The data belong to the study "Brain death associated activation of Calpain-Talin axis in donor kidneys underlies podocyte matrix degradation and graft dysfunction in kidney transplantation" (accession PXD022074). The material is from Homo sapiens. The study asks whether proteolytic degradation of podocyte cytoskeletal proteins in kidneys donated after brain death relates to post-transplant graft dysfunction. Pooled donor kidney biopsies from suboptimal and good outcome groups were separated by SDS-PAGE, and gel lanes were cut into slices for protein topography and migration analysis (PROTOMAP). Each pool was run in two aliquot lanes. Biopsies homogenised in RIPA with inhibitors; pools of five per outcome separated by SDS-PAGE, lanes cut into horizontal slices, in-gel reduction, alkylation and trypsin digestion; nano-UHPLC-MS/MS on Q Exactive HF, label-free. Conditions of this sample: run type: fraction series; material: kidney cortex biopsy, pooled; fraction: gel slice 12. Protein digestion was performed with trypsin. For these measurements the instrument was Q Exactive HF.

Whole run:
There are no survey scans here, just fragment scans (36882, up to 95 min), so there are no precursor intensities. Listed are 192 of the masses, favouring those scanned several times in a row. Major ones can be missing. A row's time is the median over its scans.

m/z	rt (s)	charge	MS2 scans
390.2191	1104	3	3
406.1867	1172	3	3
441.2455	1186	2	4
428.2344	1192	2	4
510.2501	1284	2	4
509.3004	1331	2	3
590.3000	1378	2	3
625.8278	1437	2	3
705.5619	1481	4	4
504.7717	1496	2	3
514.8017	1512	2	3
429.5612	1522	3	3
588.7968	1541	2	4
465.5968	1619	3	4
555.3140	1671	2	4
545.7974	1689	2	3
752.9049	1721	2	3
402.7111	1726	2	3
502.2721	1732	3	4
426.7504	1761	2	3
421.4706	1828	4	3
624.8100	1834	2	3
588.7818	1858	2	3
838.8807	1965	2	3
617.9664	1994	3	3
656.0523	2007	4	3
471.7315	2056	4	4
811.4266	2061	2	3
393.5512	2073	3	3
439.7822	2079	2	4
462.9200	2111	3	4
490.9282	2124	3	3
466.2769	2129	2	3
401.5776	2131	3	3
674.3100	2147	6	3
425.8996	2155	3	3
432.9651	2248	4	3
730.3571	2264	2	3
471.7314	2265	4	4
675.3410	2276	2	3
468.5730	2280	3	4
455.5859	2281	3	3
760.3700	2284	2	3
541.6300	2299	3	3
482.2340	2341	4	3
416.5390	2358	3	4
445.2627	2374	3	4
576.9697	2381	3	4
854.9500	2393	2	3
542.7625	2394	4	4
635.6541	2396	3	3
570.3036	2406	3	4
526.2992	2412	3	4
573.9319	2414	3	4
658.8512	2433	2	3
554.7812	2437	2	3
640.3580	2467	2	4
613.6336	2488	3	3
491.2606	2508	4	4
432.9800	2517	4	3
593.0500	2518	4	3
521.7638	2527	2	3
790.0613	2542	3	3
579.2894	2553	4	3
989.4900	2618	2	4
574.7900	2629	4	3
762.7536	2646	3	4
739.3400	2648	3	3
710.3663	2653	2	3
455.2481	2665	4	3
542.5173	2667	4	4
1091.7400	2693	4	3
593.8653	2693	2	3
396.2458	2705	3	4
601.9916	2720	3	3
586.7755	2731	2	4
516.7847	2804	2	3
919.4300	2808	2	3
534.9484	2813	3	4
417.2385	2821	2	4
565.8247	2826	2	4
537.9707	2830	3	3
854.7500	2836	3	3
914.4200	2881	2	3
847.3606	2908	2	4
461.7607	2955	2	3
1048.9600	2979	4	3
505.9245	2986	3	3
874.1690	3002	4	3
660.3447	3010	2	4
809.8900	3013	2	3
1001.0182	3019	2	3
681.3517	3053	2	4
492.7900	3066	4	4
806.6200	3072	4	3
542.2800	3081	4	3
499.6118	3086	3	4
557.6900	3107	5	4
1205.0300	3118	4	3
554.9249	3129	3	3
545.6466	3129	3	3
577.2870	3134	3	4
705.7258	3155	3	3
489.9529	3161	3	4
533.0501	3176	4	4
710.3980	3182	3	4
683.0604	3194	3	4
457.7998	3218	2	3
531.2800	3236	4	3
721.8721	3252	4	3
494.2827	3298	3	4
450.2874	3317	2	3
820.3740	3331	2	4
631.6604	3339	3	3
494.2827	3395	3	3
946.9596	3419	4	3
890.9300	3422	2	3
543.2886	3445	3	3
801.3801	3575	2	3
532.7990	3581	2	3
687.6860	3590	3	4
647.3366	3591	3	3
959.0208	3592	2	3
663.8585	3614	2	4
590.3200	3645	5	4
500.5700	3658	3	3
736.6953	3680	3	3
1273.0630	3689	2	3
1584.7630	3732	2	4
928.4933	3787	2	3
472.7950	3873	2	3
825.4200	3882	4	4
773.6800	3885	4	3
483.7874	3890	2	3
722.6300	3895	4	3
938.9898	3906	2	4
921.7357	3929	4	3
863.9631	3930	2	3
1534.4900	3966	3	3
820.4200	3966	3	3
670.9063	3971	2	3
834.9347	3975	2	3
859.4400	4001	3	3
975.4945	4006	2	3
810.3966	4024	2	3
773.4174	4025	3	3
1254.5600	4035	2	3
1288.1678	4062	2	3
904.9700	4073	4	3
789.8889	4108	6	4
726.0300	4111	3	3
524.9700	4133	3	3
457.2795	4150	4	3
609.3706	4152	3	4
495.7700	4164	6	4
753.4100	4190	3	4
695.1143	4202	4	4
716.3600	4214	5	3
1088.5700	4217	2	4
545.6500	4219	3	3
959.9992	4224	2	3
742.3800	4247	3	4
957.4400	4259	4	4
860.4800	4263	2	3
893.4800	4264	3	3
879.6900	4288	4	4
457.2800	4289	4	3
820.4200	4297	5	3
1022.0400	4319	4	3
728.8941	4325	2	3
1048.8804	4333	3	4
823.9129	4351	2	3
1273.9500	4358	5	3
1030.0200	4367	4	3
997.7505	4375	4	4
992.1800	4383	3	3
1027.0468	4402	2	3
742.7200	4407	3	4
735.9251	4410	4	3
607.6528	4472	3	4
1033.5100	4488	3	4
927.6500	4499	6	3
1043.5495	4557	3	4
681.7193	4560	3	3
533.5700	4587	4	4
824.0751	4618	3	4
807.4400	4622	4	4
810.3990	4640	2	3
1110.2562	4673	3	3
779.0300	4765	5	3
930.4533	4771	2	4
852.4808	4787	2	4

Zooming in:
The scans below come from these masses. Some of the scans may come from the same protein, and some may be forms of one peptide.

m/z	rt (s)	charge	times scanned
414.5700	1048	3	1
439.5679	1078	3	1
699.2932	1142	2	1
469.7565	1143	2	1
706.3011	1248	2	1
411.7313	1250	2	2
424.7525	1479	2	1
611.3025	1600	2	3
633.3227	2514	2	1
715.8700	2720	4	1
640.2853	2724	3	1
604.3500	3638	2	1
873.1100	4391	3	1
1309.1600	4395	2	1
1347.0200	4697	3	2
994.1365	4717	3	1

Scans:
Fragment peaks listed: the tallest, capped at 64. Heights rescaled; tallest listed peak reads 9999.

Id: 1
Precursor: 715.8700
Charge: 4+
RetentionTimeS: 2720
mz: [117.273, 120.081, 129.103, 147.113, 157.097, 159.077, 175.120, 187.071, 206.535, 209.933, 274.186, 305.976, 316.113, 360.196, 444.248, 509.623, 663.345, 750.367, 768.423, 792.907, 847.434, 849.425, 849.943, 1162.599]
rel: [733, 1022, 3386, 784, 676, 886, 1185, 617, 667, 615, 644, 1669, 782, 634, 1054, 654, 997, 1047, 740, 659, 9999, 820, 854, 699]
Putative peptide: LSKDPNIVIAKM(+15.99)DATANDVPSPYEVR picked at isotope +1
ID confidence: 75%
Lower-ranked matches: LSKDPNIVIAKM(+15.99)DATAN(+0.98)DVPSPYEVR, probability 10%
A deamidated peptide is hard to tell from a heavier isotope of the unmodified one.
Source protein: Protein disulfide-isomerase A3 (PDIA3, P30101)
Fragment ions (first sequence): y1 = 175.12, y2 = 274.19, y5 = 663.35, y6 = 750.37, y7 = 847.43, b4 = 444.25, b7 = 768.42, int DA-CO = 159.08, int DA = 187.07

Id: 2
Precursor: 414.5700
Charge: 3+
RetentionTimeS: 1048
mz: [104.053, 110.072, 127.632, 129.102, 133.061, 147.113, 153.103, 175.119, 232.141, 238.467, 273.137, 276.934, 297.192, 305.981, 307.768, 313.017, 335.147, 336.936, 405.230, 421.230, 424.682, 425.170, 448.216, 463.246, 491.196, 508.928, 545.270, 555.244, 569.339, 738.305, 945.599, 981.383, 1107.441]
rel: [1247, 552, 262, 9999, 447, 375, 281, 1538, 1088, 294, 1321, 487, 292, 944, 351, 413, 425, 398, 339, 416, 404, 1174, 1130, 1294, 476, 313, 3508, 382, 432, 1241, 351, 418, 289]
Putative peptide: KKGSPAKPSEGR
ID confidence: 99%
Source protein: Isoform 2 of NADH dehydrogenase [ubiquinone] flavoprotein 3, mitochondrial (NDUFV3, P56181-2)
Fragment ions: y1 = 175.12, y2 = 232.14, y4 = 448.22, y5 = 545.27, y5^2 = 273.14, y8^2 = 421.23, b2^2 = 129.10, b6 = 569.34, b3-NH3 = 297.19

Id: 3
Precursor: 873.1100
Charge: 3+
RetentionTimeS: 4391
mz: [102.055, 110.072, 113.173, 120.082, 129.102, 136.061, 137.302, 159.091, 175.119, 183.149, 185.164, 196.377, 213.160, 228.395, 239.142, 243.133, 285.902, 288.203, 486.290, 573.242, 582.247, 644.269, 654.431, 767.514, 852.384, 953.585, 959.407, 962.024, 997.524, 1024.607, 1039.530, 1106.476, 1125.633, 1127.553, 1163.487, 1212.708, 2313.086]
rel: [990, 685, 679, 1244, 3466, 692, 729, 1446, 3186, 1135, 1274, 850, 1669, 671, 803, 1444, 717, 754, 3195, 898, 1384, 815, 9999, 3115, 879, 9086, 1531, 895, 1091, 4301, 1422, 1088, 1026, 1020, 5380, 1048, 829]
Putative peptide: (+42.01)-TFSHELSDFGLESTAGEIPVVAIR
ID confidence: 30%
Source protein: Protein disulfide-isomerase A3 (PDIA3, P30101), if the peptide is right
Fragment ions: y1 = 175.12, y2 = 288.20, y6 = 654.43, y7 = 767.51, y9 = 953.59, y10 = 1024.61, y12 = 1212.71, b5 = 644.27, b8 = 959.41, b9 = 1106.48, b10 = 1163.49, b10^2 = 582.25, b10-H2O^2 = 573.24, b16-H2O^2 = 852.38, int EL = 243.13, imm(E) = 102.06, imm(H) = 110.07, imm(F) = 120.08

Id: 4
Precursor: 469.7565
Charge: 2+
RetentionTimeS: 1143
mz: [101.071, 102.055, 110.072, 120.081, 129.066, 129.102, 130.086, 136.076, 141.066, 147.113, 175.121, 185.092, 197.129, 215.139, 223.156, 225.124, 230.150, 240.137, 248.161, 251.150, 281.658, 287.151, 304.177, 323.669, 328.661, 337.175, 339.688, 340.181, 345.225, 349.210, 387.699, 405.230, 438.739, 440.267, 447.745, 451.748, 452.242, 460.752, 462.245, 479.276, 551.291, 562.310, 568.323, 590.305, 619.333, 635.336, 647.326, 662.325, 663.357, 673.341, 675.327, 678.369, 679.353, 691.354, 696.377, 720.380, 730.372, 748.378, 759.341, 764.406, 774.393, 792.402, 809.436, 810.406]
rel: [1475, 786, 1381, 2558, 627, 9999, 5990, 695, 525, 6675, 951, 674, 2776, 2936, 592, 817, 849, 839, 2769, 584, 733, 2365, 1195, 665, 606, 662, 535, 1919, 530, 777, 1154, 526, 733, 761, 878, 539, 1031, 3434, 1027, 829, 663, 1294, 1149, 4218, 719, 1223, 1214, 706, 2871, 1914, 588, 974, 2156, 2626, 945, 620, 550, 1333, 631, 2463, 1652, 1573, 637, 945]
Putative peptide: FRTGQTTK
ID confidence: 99%
Source protein: Target of Myb1 membrane trafficking protein (TOM1, O60784)
Fragment ions: y1 = 147.11, y2 = 248.16, y3 = 349.21, y6 = 635.34, b2 = 304.18, b4 = 462.25, b5 = 590.31, b6 = 691.35, b7 = 792.40, y1-H2O = 129.10, y1-NH3 = 130.09, y2-H2O = 230.15, b2-NH3 = 287.15, b6-H2O = 673.34, b6-H2O^2 = 337.18, b7-H2O = 774.39, b7-H2O^2 = 387.70, a5 = 562.31, a6 = 663.36, a7 = 764.41, precursor-H2O^2 = 460.75, imm(Q) = 101.07, imm(F) = 120.08

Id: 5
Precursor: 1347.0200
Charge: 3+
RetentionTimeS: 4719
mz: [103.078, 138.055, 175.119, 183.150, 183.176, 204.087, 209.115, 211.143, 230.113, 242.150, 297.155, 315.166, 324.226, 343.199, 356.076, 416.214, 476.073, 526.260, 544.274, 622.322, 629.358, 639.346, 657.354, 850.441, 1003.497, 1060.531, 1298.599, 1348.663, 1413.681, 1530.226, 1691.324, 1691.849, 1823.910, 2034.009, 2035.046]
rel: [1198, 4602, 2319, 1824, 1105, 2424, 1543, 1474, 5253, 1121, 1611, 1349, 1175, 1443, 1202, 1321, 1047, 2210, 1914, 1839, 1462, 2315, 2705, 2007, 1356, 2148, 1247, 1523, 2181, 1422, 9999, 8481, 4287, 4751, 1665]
Putative peptide: GGSITQIPILTMPN(+0.98)DDITHPIPDLTGFITEGQIYVDR
ID confidence: 55%
Source protein: V-type proton ATPase subunit B, kidney isoform (ATP6V1B1, P15313), if the peptide is right
Fragment ions: y1 = 175.12, y7 = 850.44, y16 = 1823.91, y27^2 = 1530.23, y30^2 = 1691.85, b4 = 315.17, b5 = 416.21, b6 = 544.27, b7 = 657.35, b19^2 = 1003.50, b4-H2O = 297.16, b6-H2O = 526.26, b7-H2O = 639.35, a7 = 629.36, int IPI = 324.23, int ITQ = 343.20

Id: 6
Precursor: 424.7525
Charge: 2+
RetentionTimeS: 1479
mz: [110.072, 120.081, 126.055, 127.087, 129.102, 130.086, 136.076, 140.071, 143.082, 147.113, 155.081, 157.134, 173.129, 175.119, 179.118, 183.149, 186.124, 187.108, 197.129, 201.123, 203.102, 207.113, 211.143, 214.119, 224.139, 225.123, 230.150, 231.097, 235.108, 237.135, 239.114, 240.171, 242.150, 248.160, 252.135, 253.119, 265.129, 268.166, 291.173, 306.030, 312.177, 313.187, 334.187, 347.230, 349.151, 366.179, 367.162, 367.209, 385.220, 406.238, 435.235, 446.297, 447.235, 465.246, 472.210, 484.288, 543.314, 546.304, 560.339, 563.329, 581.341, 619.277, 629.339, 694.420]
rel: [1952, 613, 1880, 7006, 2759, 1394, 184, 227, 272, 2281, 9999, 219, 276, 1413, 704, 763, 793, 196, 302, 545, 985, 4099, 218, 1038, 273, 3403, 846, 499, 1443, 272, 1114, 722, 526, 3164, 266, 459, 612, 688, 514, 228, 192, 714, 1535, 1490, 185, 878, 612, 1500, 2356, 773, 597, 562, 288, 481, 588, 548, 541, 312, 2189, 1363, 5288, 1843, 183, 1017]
Putative peptide: GPLPVHTK
ID confidence: 99%
Source protein: Isoform 2 of NADH dehydrogenase [ubiquinone] flavoprotein 3, mitochondrial (NDUFV3, P56181-2)
Fragment ions: y1 = 147.11, y2 = 248.16, y3 = 385.22, y4 = 484.29, y5 = 581.34, y5^2 = 291.17, y6 = 694.42, b2 = 155.08, b3 = 268.17, y1-H2O = 129.10, y1-NH3 = 130.09, y2-H2O = 230.15, y3-H2O = 367.21, y5-H2O = 563.33, a2 = 127.09, a3 = 240.17, int PL-CO = 183.15, int PV = 197.13, int PL = 211.14, int VH = 237.14, int HT = 239.11, int PVH = 334.19, int PVHT = 435.24, imm(H) = 110.07

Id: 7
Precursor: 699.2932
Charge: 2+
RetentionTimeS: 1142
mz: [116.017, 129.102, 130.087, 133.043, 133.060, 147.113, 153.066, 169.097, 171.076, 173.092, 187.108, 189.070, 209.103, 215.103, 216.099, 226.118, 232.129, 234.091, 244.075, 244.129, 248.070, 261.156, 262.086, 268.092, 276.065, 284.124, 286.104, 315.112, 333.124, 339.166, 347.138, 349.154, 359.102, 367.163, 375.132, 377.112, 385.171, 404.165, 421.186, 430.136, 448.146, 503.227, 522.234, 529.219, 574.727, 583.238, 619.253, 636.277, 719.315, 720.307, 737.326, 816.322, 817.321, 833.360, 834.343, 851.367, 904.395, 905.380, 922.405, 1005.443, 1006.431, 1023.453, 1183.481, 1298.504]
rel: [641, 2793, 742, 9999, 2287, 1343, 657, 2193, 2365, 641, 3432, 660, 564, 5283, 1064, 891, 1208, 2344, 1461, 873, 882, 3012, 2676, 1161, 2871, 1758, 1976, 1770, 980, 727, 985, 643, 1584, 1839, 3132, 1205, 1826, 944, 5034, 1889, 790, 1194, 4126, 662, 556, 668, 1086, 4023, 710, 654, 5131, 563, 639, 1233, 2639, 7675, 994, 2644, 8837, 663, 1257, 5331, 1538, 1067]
Putative peptide: VDC(+57.02)TANTNTC(+57.02)NK
ID confidence: 99%
Source protein: Protein disulfide-isomerase A3 (PDIA3, P30101)
Fragment ions: y1 = 147.11, y2 = 261.16, y3 = 421.19, y4 = 522.23, y5 = 636.28, y6 = 737.33, y7 = 851.37, y8 = 922.41, y9 = 1023.45, y10 = 1183.48, y11 = 1298.50, b2 = 215.10, b3 = 375.13, y1-H2O = 129.10, y1-NH3 = 130.09, y2-NH3 = 244.13, y5-NH3 = 619.25, y6-H2O = 719.32, y7-H2O = 833.36, y7-NH3 = 834.34, y8-H2O = 904.40, y8-NH3 = 905.38, y9-H2O = 1005.44, y9-NH3 = 1006.43, y9-H2O^2 = 503.23, y10-H2O^2 = 583.24, a2 = 187.11, a3 = 347.14, int TA = 173.09, int NT = 216.10, int C(+57.02)T-CO = 234.09, int C(+57.02)T-H2O = 244.08, int DC(+57.02)-CO = 248.07, int C(+57.02)T = 262.09, int DC(+57.02) = 276.07, int C(+57.02)TA-H2O = 315.11, int C(+57.02)TA = 333.12, int DC(+57.02)T-H2O = 359.10, int DC(+57.02)T = 377.11, imm(C(cam)) = 133.04

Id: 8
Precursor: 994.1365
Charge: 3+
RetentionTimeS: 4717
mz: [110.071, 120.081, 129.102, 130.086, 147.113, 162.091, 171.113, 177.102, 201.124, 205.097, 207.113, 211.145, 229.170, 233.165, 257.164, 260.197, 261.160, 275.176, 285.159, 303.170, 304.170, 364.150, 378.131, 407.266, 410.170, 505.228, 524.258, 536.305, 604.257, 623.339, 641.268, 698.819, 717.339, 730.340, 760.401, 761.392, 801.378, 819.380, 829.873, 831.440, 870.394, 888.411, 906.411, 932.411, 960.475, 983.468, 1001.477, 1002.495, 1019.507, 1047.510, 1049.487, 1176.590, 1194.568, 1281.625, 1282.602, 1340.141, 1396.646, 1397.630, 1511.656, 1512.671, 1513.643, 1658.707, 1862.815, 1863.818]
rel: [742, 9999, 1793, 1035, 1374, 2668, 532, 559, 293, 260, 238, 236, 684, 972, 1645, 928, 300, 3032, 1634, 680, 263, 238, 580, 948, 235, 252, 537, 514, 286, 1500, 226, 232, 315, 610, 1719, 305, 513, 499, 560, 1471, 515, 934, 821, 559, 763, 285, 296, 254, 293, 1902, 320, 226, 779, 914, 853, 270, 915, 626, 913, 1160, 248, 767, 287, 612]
Putative peptide: (+42.01)-FISDKDASIVGFFDDSFSEAHSEFLK
ID confidence: 90%
Source protein: Protein disulfide-isomerase A3 (PDIA3, P30101)
Fragment ions: y1 = 147.11, y2 = 260.20, y3 = 407.27, y4 = 536.31, y5 = 623.34, y6 = 760.40, y7 = 831.44, y8 = 960.48, y9 = 1047.51, y9^2 = 524.26, y10 = 1194.57, y11 = 1281.63, y12 = 1396.65, y12^2 = 698.82, y13 = 1511.66, y14 = 1658.71, y14^2 = 829.87, y16 = 1862.82, b2 = 303.17, b4 = 505.23, b7 = 819.38, b8 = 906.41, b9 = 1019.51, y1-H2O = 129.10, y1-NH3 = 130.09, y10-H2O = 1176.59, b2-H2O = 285.16, b6-H2O = 730.34, b7-H2O = 801.38, b8-H2O = 888.41, b9-H2O = 1001.48, b9-NH3 = 1002.50, a1 = 162.09, a2 = 275.18, int GF-CO = 177.10, int IS = 201.12, int GF = 205.10, int FL-CO = 233.17, int FL = 261.16, int FSE = 364.15, int FDD = 378.13, int FFD = 410.17, imm(H) = 110.07, imm(F) = 120.08, y13 13C = 1512.67, y16 13C = 1863.82

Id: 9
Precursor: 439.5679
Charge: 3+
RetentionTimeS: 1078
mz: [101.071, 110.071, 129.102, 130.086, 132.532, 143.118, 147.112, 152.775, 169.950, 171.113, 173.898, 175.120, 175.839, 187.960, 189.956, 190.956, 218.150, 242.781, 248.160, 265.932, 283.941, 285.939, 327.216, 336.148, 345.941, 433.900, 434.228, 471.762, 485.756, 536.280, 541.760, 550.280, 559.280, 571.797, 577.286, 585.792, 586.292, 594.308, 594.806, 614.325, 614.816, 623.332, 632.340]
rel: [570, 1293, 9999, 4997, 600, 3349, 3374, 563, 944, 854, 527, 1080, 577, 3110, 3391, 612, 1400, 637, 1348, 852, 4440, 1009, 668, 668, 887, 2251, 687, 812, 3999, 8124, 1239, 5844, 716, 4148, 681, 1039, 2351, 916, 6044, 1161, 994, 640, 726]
Putative peptide: AVRETQEREAK
ID confidence: 99%
Source protein: Coatomer subunit delta (ARCN1, P48444)
Fragment ions: y1 = 147.11, y2 = 218.15, y5 = 632.34, y10^2 = 623.33, b2 = 171.11, b3 = 327.22, b8^2 = 485.76, b9^2 = 550.28, b10^2 = 585.79, y1-H2O = 129.10, y1-NH3 = 130.09, y5-H2O = 614.33, y10-NH3^2 = 614.82, b9-NH3^2 = 541.76, b10-NH3^2 = 577.29, a2 = 143.12, precursor-NH3^3 = 433.90, imm(Q) = 101.07

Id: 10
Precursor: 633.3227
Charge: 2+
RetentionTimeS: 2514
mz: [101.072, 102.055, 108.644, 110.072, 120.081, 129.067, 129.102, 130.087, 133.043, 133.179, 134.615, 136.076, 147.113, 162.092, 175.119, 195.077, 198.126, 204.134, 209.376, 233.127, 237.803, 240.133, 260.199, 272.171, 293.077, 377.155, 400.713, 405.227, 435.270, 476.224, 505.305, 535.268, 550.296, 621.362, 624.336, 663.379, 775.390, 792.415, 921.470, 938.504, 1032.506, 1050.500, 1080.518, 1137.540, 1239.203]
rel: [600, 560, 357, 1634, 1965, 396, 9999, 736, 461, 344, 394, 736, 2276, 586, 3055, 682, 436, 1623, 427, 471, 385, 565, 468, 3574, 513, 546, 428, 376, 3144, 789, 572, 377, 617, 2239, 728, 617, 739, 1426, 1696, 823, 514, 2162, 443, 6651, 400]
Putative peptide: KSEEEIDFLR
ID confidence: 99%
Source protein: Eukaryotic translation initiation factor 3 subunit L (EIF3L, Q9Y262)
Fragment ions: y1 = 175.12, y3 = 435.27, y4 = 550.30, y5 = 663.38, y6 = 792.42, y7 = 921.47, y8 = 1050.50, y9 = 1137.54, y6-NH3 = 775.39, y8-H2O = 1032.51, b2-H2O = 198.13, imm(E) = 102.06, imm(F) = 120.08

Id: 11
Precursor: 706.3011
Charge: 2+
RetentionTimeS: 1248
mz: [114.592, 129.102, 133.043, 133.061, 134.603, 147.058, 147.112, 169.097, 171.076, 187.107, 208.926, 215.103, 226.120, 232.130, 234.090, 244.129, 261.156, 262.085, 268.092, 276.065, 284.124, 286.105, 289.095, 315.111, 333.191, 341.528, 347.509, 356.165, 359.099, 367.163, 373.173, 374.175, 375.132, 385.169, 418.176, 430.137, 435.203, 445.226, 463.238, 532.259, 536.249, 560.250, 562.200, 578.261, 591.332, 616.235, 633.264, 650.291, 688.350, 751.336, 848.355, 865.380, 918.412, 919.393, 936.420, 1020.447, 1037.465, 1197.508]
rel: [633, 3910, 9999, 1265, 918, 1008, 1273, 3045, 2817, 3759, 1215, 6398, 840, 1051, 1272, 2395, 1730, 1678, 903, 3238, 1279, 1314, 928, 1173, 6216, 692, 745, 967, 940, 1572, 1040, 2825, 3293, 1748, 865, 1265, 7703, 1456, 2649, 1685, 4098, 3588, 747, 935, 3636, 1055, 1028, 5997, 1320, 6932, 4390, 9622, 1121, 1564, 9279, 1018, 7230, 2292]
Relative to scan 7, the neutral mass is about 14.02 Da heavier. Recurring here: scan 7's b2, b3, y1 and y2. Moved by the same mass: scan 7's y3 to 435.20, y4 to 536.25, y5 to 650.29, y6 to 751.34, y7 to 865.38.
Putative peptide: VDC(+57.02)TANTNTC(+71.04)NK
ID confidence: 90%
Source protein: Protein disulfide-isomerase A3 (PDIA3, P30101)
Fragment ions: y1 = 147.11, y2 = 261.16, y3 = 435.20, y4 = 536.25, y5 = 650.29, y6 = 751.34, y7 = 865.38, y8 = 936.42, y9 = 1037.47, y10 = 1197.51, b2 = 215.10, b3 = 375.13, y1-H2O = 129.10, y2-NH3 = 244.13, y3-NH3 = 418.18, y5-NH3 = 633.26, y6-H2O^2 = 367.16, y7-NH3 = 848.36, y8-H2O = 918.41, y8-NH3 = 919.39, y9-NH3 = 1020.45, a2 = 187.11, int C(+57.02)T-CO = 234.09, int C(+57.02)T = 262.09, int DC(+57.02) = 276.07, int C(+71.04)N = 289.10, imm(C(cam)) = 133.04

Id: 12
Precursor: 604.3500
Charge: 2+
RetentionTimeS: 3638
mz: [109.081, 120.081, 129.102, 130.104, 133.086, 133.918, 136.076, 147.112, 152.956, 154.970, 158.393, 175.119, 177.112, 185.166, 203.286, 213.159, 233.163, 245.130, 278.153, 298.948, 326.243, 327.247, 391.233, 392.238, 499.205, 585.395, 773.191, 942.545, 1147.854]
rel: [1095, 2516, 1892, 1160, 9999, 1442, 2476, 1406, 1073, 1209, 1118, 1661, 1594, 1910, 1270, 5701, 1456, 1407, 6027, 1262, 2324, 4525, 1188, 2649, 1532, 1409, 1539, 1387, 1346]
Putative peptide: none found

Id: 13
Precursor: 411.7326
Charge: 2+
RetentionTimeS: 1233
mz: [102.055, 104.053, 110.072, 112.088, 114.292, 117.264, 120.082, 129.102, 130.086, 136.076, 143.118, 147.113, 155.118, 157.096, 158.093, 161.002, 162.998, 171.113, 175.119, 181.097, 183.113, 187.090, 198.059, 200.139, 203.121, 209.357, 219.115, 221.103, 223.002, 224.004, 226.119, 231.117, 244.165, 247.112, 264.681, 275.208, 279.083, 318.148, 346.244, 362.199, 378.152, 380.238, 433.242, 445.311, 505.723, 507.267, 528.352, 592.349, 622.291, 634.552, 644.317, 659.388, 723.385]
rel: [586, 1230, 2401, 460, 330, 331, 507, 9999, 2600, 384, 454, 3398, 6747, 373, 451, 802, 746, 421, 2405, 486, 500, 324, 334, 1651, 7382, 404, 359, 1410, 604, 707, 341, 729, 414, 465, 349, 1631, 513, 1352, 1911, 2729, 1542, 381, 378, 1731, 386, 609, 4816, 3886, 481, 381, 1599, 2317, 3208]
Putative peptide: VMM(+15.99)VAKK
ID confidence: 99%
Source protein: Protein disulfide-isomerase A3 (PDIA3, P30101)
Fragment ions: y1 = 147.11, y2 = 275.21, y3 = 346.24, y4 = 445.31, y5 = 592.35, y6 = 723.39, y6^2 = 362.20, b2 = 231.12, b3 = 378.15, y1-H2O = 129.10, y1-NH3 = 130.09, y5-CH4SO = 528.35, y6-CH4SO = 659.39, a2 = 203.12, int M(+15.99)VA = 318.15, imm(M) = 104.05

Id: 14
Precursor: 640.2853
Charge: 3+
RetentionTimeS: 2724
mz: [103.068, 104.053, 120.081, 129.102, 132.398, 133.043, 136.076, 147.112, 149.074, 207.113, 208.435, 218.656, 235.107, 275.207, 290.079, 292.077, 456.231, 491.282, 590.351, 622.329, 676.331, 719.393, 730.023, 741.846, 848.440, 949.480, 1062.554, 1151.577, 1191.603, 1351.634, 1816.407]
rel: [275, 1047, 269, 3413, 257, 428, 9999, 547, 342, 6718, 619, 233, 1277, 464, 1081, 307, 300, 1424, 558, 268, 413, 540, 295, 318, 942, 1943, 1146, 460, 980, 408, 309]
Putative peptide: AYSDMC(+57.02)ELTEEVSEKK
ID confidence: 99%
Source protein: Regulator of microtubule dynamics protein 3 (RMDN3, Q96TC7)
Fragment ions: y1 = 147.11, y2 = 275.21, y4 = 491.28, y5 = 590.35, y6 = 719.39, y7 = 848.44, y8 = 949.48, y9 = 1062.55, y10 = 1191.60, y11 = 1351.63, y11^2 = 676.33, y12^2 = 741.85, b2 = 235.11, y1-H2O = 129.10, a2 = 207.11, int C(+57.02)E = 290.08, int MC(+57.02) = 292.08, imm(M) = 104.05, imm(C(cam)) = 133.04, imm(Y) = 136.08

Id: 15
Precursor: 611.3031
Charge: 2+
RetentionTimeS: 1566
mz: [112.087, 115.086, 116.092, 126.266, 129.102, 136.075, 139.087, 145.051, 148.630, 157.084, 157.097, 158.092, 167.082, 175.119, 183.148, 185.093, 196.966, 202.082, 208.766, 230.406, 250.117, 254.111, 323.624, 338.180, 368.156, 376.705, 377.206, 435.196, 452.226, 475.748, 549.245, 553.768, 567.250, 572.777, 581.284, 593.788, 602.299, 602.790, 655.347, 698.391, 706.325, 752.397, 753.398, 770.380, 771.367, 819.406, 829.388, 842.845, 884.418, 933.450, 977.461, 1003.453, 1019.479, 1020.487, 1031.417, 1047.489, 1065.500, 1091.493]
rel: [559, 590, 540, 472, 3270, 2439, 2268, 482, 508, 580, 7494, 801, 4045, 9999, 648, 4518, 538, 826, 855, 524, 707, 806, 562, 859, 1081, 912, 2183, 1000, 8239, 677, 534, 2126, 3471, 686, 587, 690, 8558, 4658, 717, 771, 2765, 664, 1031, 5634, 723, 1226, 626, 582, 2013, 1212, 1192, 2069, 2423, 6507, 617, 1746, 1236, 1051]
Putative peptide: (+42.01)-AASNLRDNYR
ID confidence: 85%
Source protein: Protein disulfide-isomerase A3 (PDIA3, P30101)
Fragment ions: y1 = 175.12, y2 = 338.18, y3 = 452.23, y4 = 567.25, y7^2 = 475.75, b2 = 185.09, b6 = 655.35, b7 = 770.38, b8 = 884.42, b9 = 1047.49, y1-NH3 = 158.09, y3-NH3 = 435.20, y4-H2O = 549.25, y5-NH3 = 706.33, y6-NH3 = 819.41, y7-NH3 = 933.45, y8-NH3 = 1020.49, b2-H2O = 167.08, b3-H2O = 254.11, b4-H2O = 368.16, a2 = 157.10, precursor-H2O^2 = 602.30, precursor-NH3^2 = 602.79, int SN = 202.08, imm(R-NH3) = 112.09, imm(Y) = 136.08

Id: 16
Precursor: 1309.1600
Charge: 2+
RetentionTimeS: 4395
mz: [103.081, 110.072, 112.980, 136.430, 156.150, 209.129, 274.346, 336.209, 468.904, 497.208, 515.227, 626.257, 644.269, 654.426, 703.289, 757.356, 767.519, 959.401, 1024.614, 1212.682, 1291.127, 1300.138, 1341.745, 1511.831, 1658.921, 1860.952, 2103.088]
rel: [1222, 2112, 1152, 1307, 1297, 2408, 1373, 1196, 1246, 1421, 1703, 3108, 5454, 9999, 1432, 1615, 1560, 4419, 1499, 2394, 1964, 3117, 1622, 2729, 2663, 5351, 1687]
Putative peptide: (+42.01)-TFSHELSDFGLESTAGEIPVVAIR
ID confidence: 40%
Source protein: Protein disulfide-isomerase A3 (PDIA3, P30101), if the peptide is right
Fragment ions: y6 = 654.43, y7 = 767.52, y10 = 1024.61, y12 = 1212.68, y13 = 1341.75, y15 = 1511.83, y16 = 1658.92, y18 = 1860.95, y20 = 2103.09, b4 = 515.23, b5 = 644.27, b6 = 757.36, b8 = 959.40, b4-H2O = 497.21, b5-H2O = 626.26, precursor-H2O^2 = 1300.14, imm(H) = 110.07

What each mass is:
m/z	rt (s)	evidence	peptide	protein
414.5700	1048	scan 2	KKGSPAKPSEGR	NDUFV3
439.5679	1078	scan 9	AVRETQEREAK	ARCN1
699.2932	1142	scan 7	VDC(+57.02)TANTNTC(+57.02)NK	PDIA3
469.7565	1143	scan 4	FRTGQTTK	TOM1
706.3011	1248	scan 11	VDC(+57.02)TANTNTC(+71.04)NK	PDIA3
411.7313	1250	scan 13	VMM(+15.99)VAKK	PDIA3
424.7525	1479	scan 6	GPLPVHTK	NDUFV3
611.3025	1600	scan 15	(+42.01)-AASNLRDNYR	PDIA3
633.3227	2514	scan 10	KSEEEIDFLR	EIF3L
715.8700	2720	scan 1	LSKDPNIVIAKM(+15.99)DATANDVPSPYEVR picked at isotope +1 (uncertain)	PDIA3
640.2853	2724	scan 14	AYSDMC(+57.02)ELTEEVSEKK	RMDN3
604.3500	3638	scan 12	unlabelled	-
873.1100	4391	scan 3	(+42.01)-TFSHELSDFGLESTAGEIPVVAIR (only a guess)	PDIA3, if the peptide is right
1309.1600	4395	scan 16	(+42.01)-TFSHELSDFGLESTAGEIPVVAIR (only a guess)	PDIA3, if the peptide is right
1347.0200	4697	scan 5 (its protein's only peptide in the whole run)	GGSITQIPILTMPN(+0.98)DDITHPIPDLTGFITEGQIYVDR (uncertain)	ATP6V1B1, if the peptide is right (rests on one peptide)
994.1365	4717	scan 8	(+42.01)-FISDKDASIVGFFDDSFSEAHSEFLK	PDIA3

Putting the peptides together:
- Scans 1, 7, 8, 11, 13 and 15: 5 peptides of Protein disulfide-isomerase A3 (PDIA3, P30101). These scans cover residues 83-94, 148-183, 283-289 and 423-448 of its 505 residues. Scans 3 and 16 may belong here too.
- Scans 2 and 6: 2 peptides of Isoform 2 of NADH dehydrogenase [ubiquinone] flavoprotein 3, mitochondrial (NDUFV3, P56181-2). These scans cover residues 229-240 and 289-296 of its 473 residues.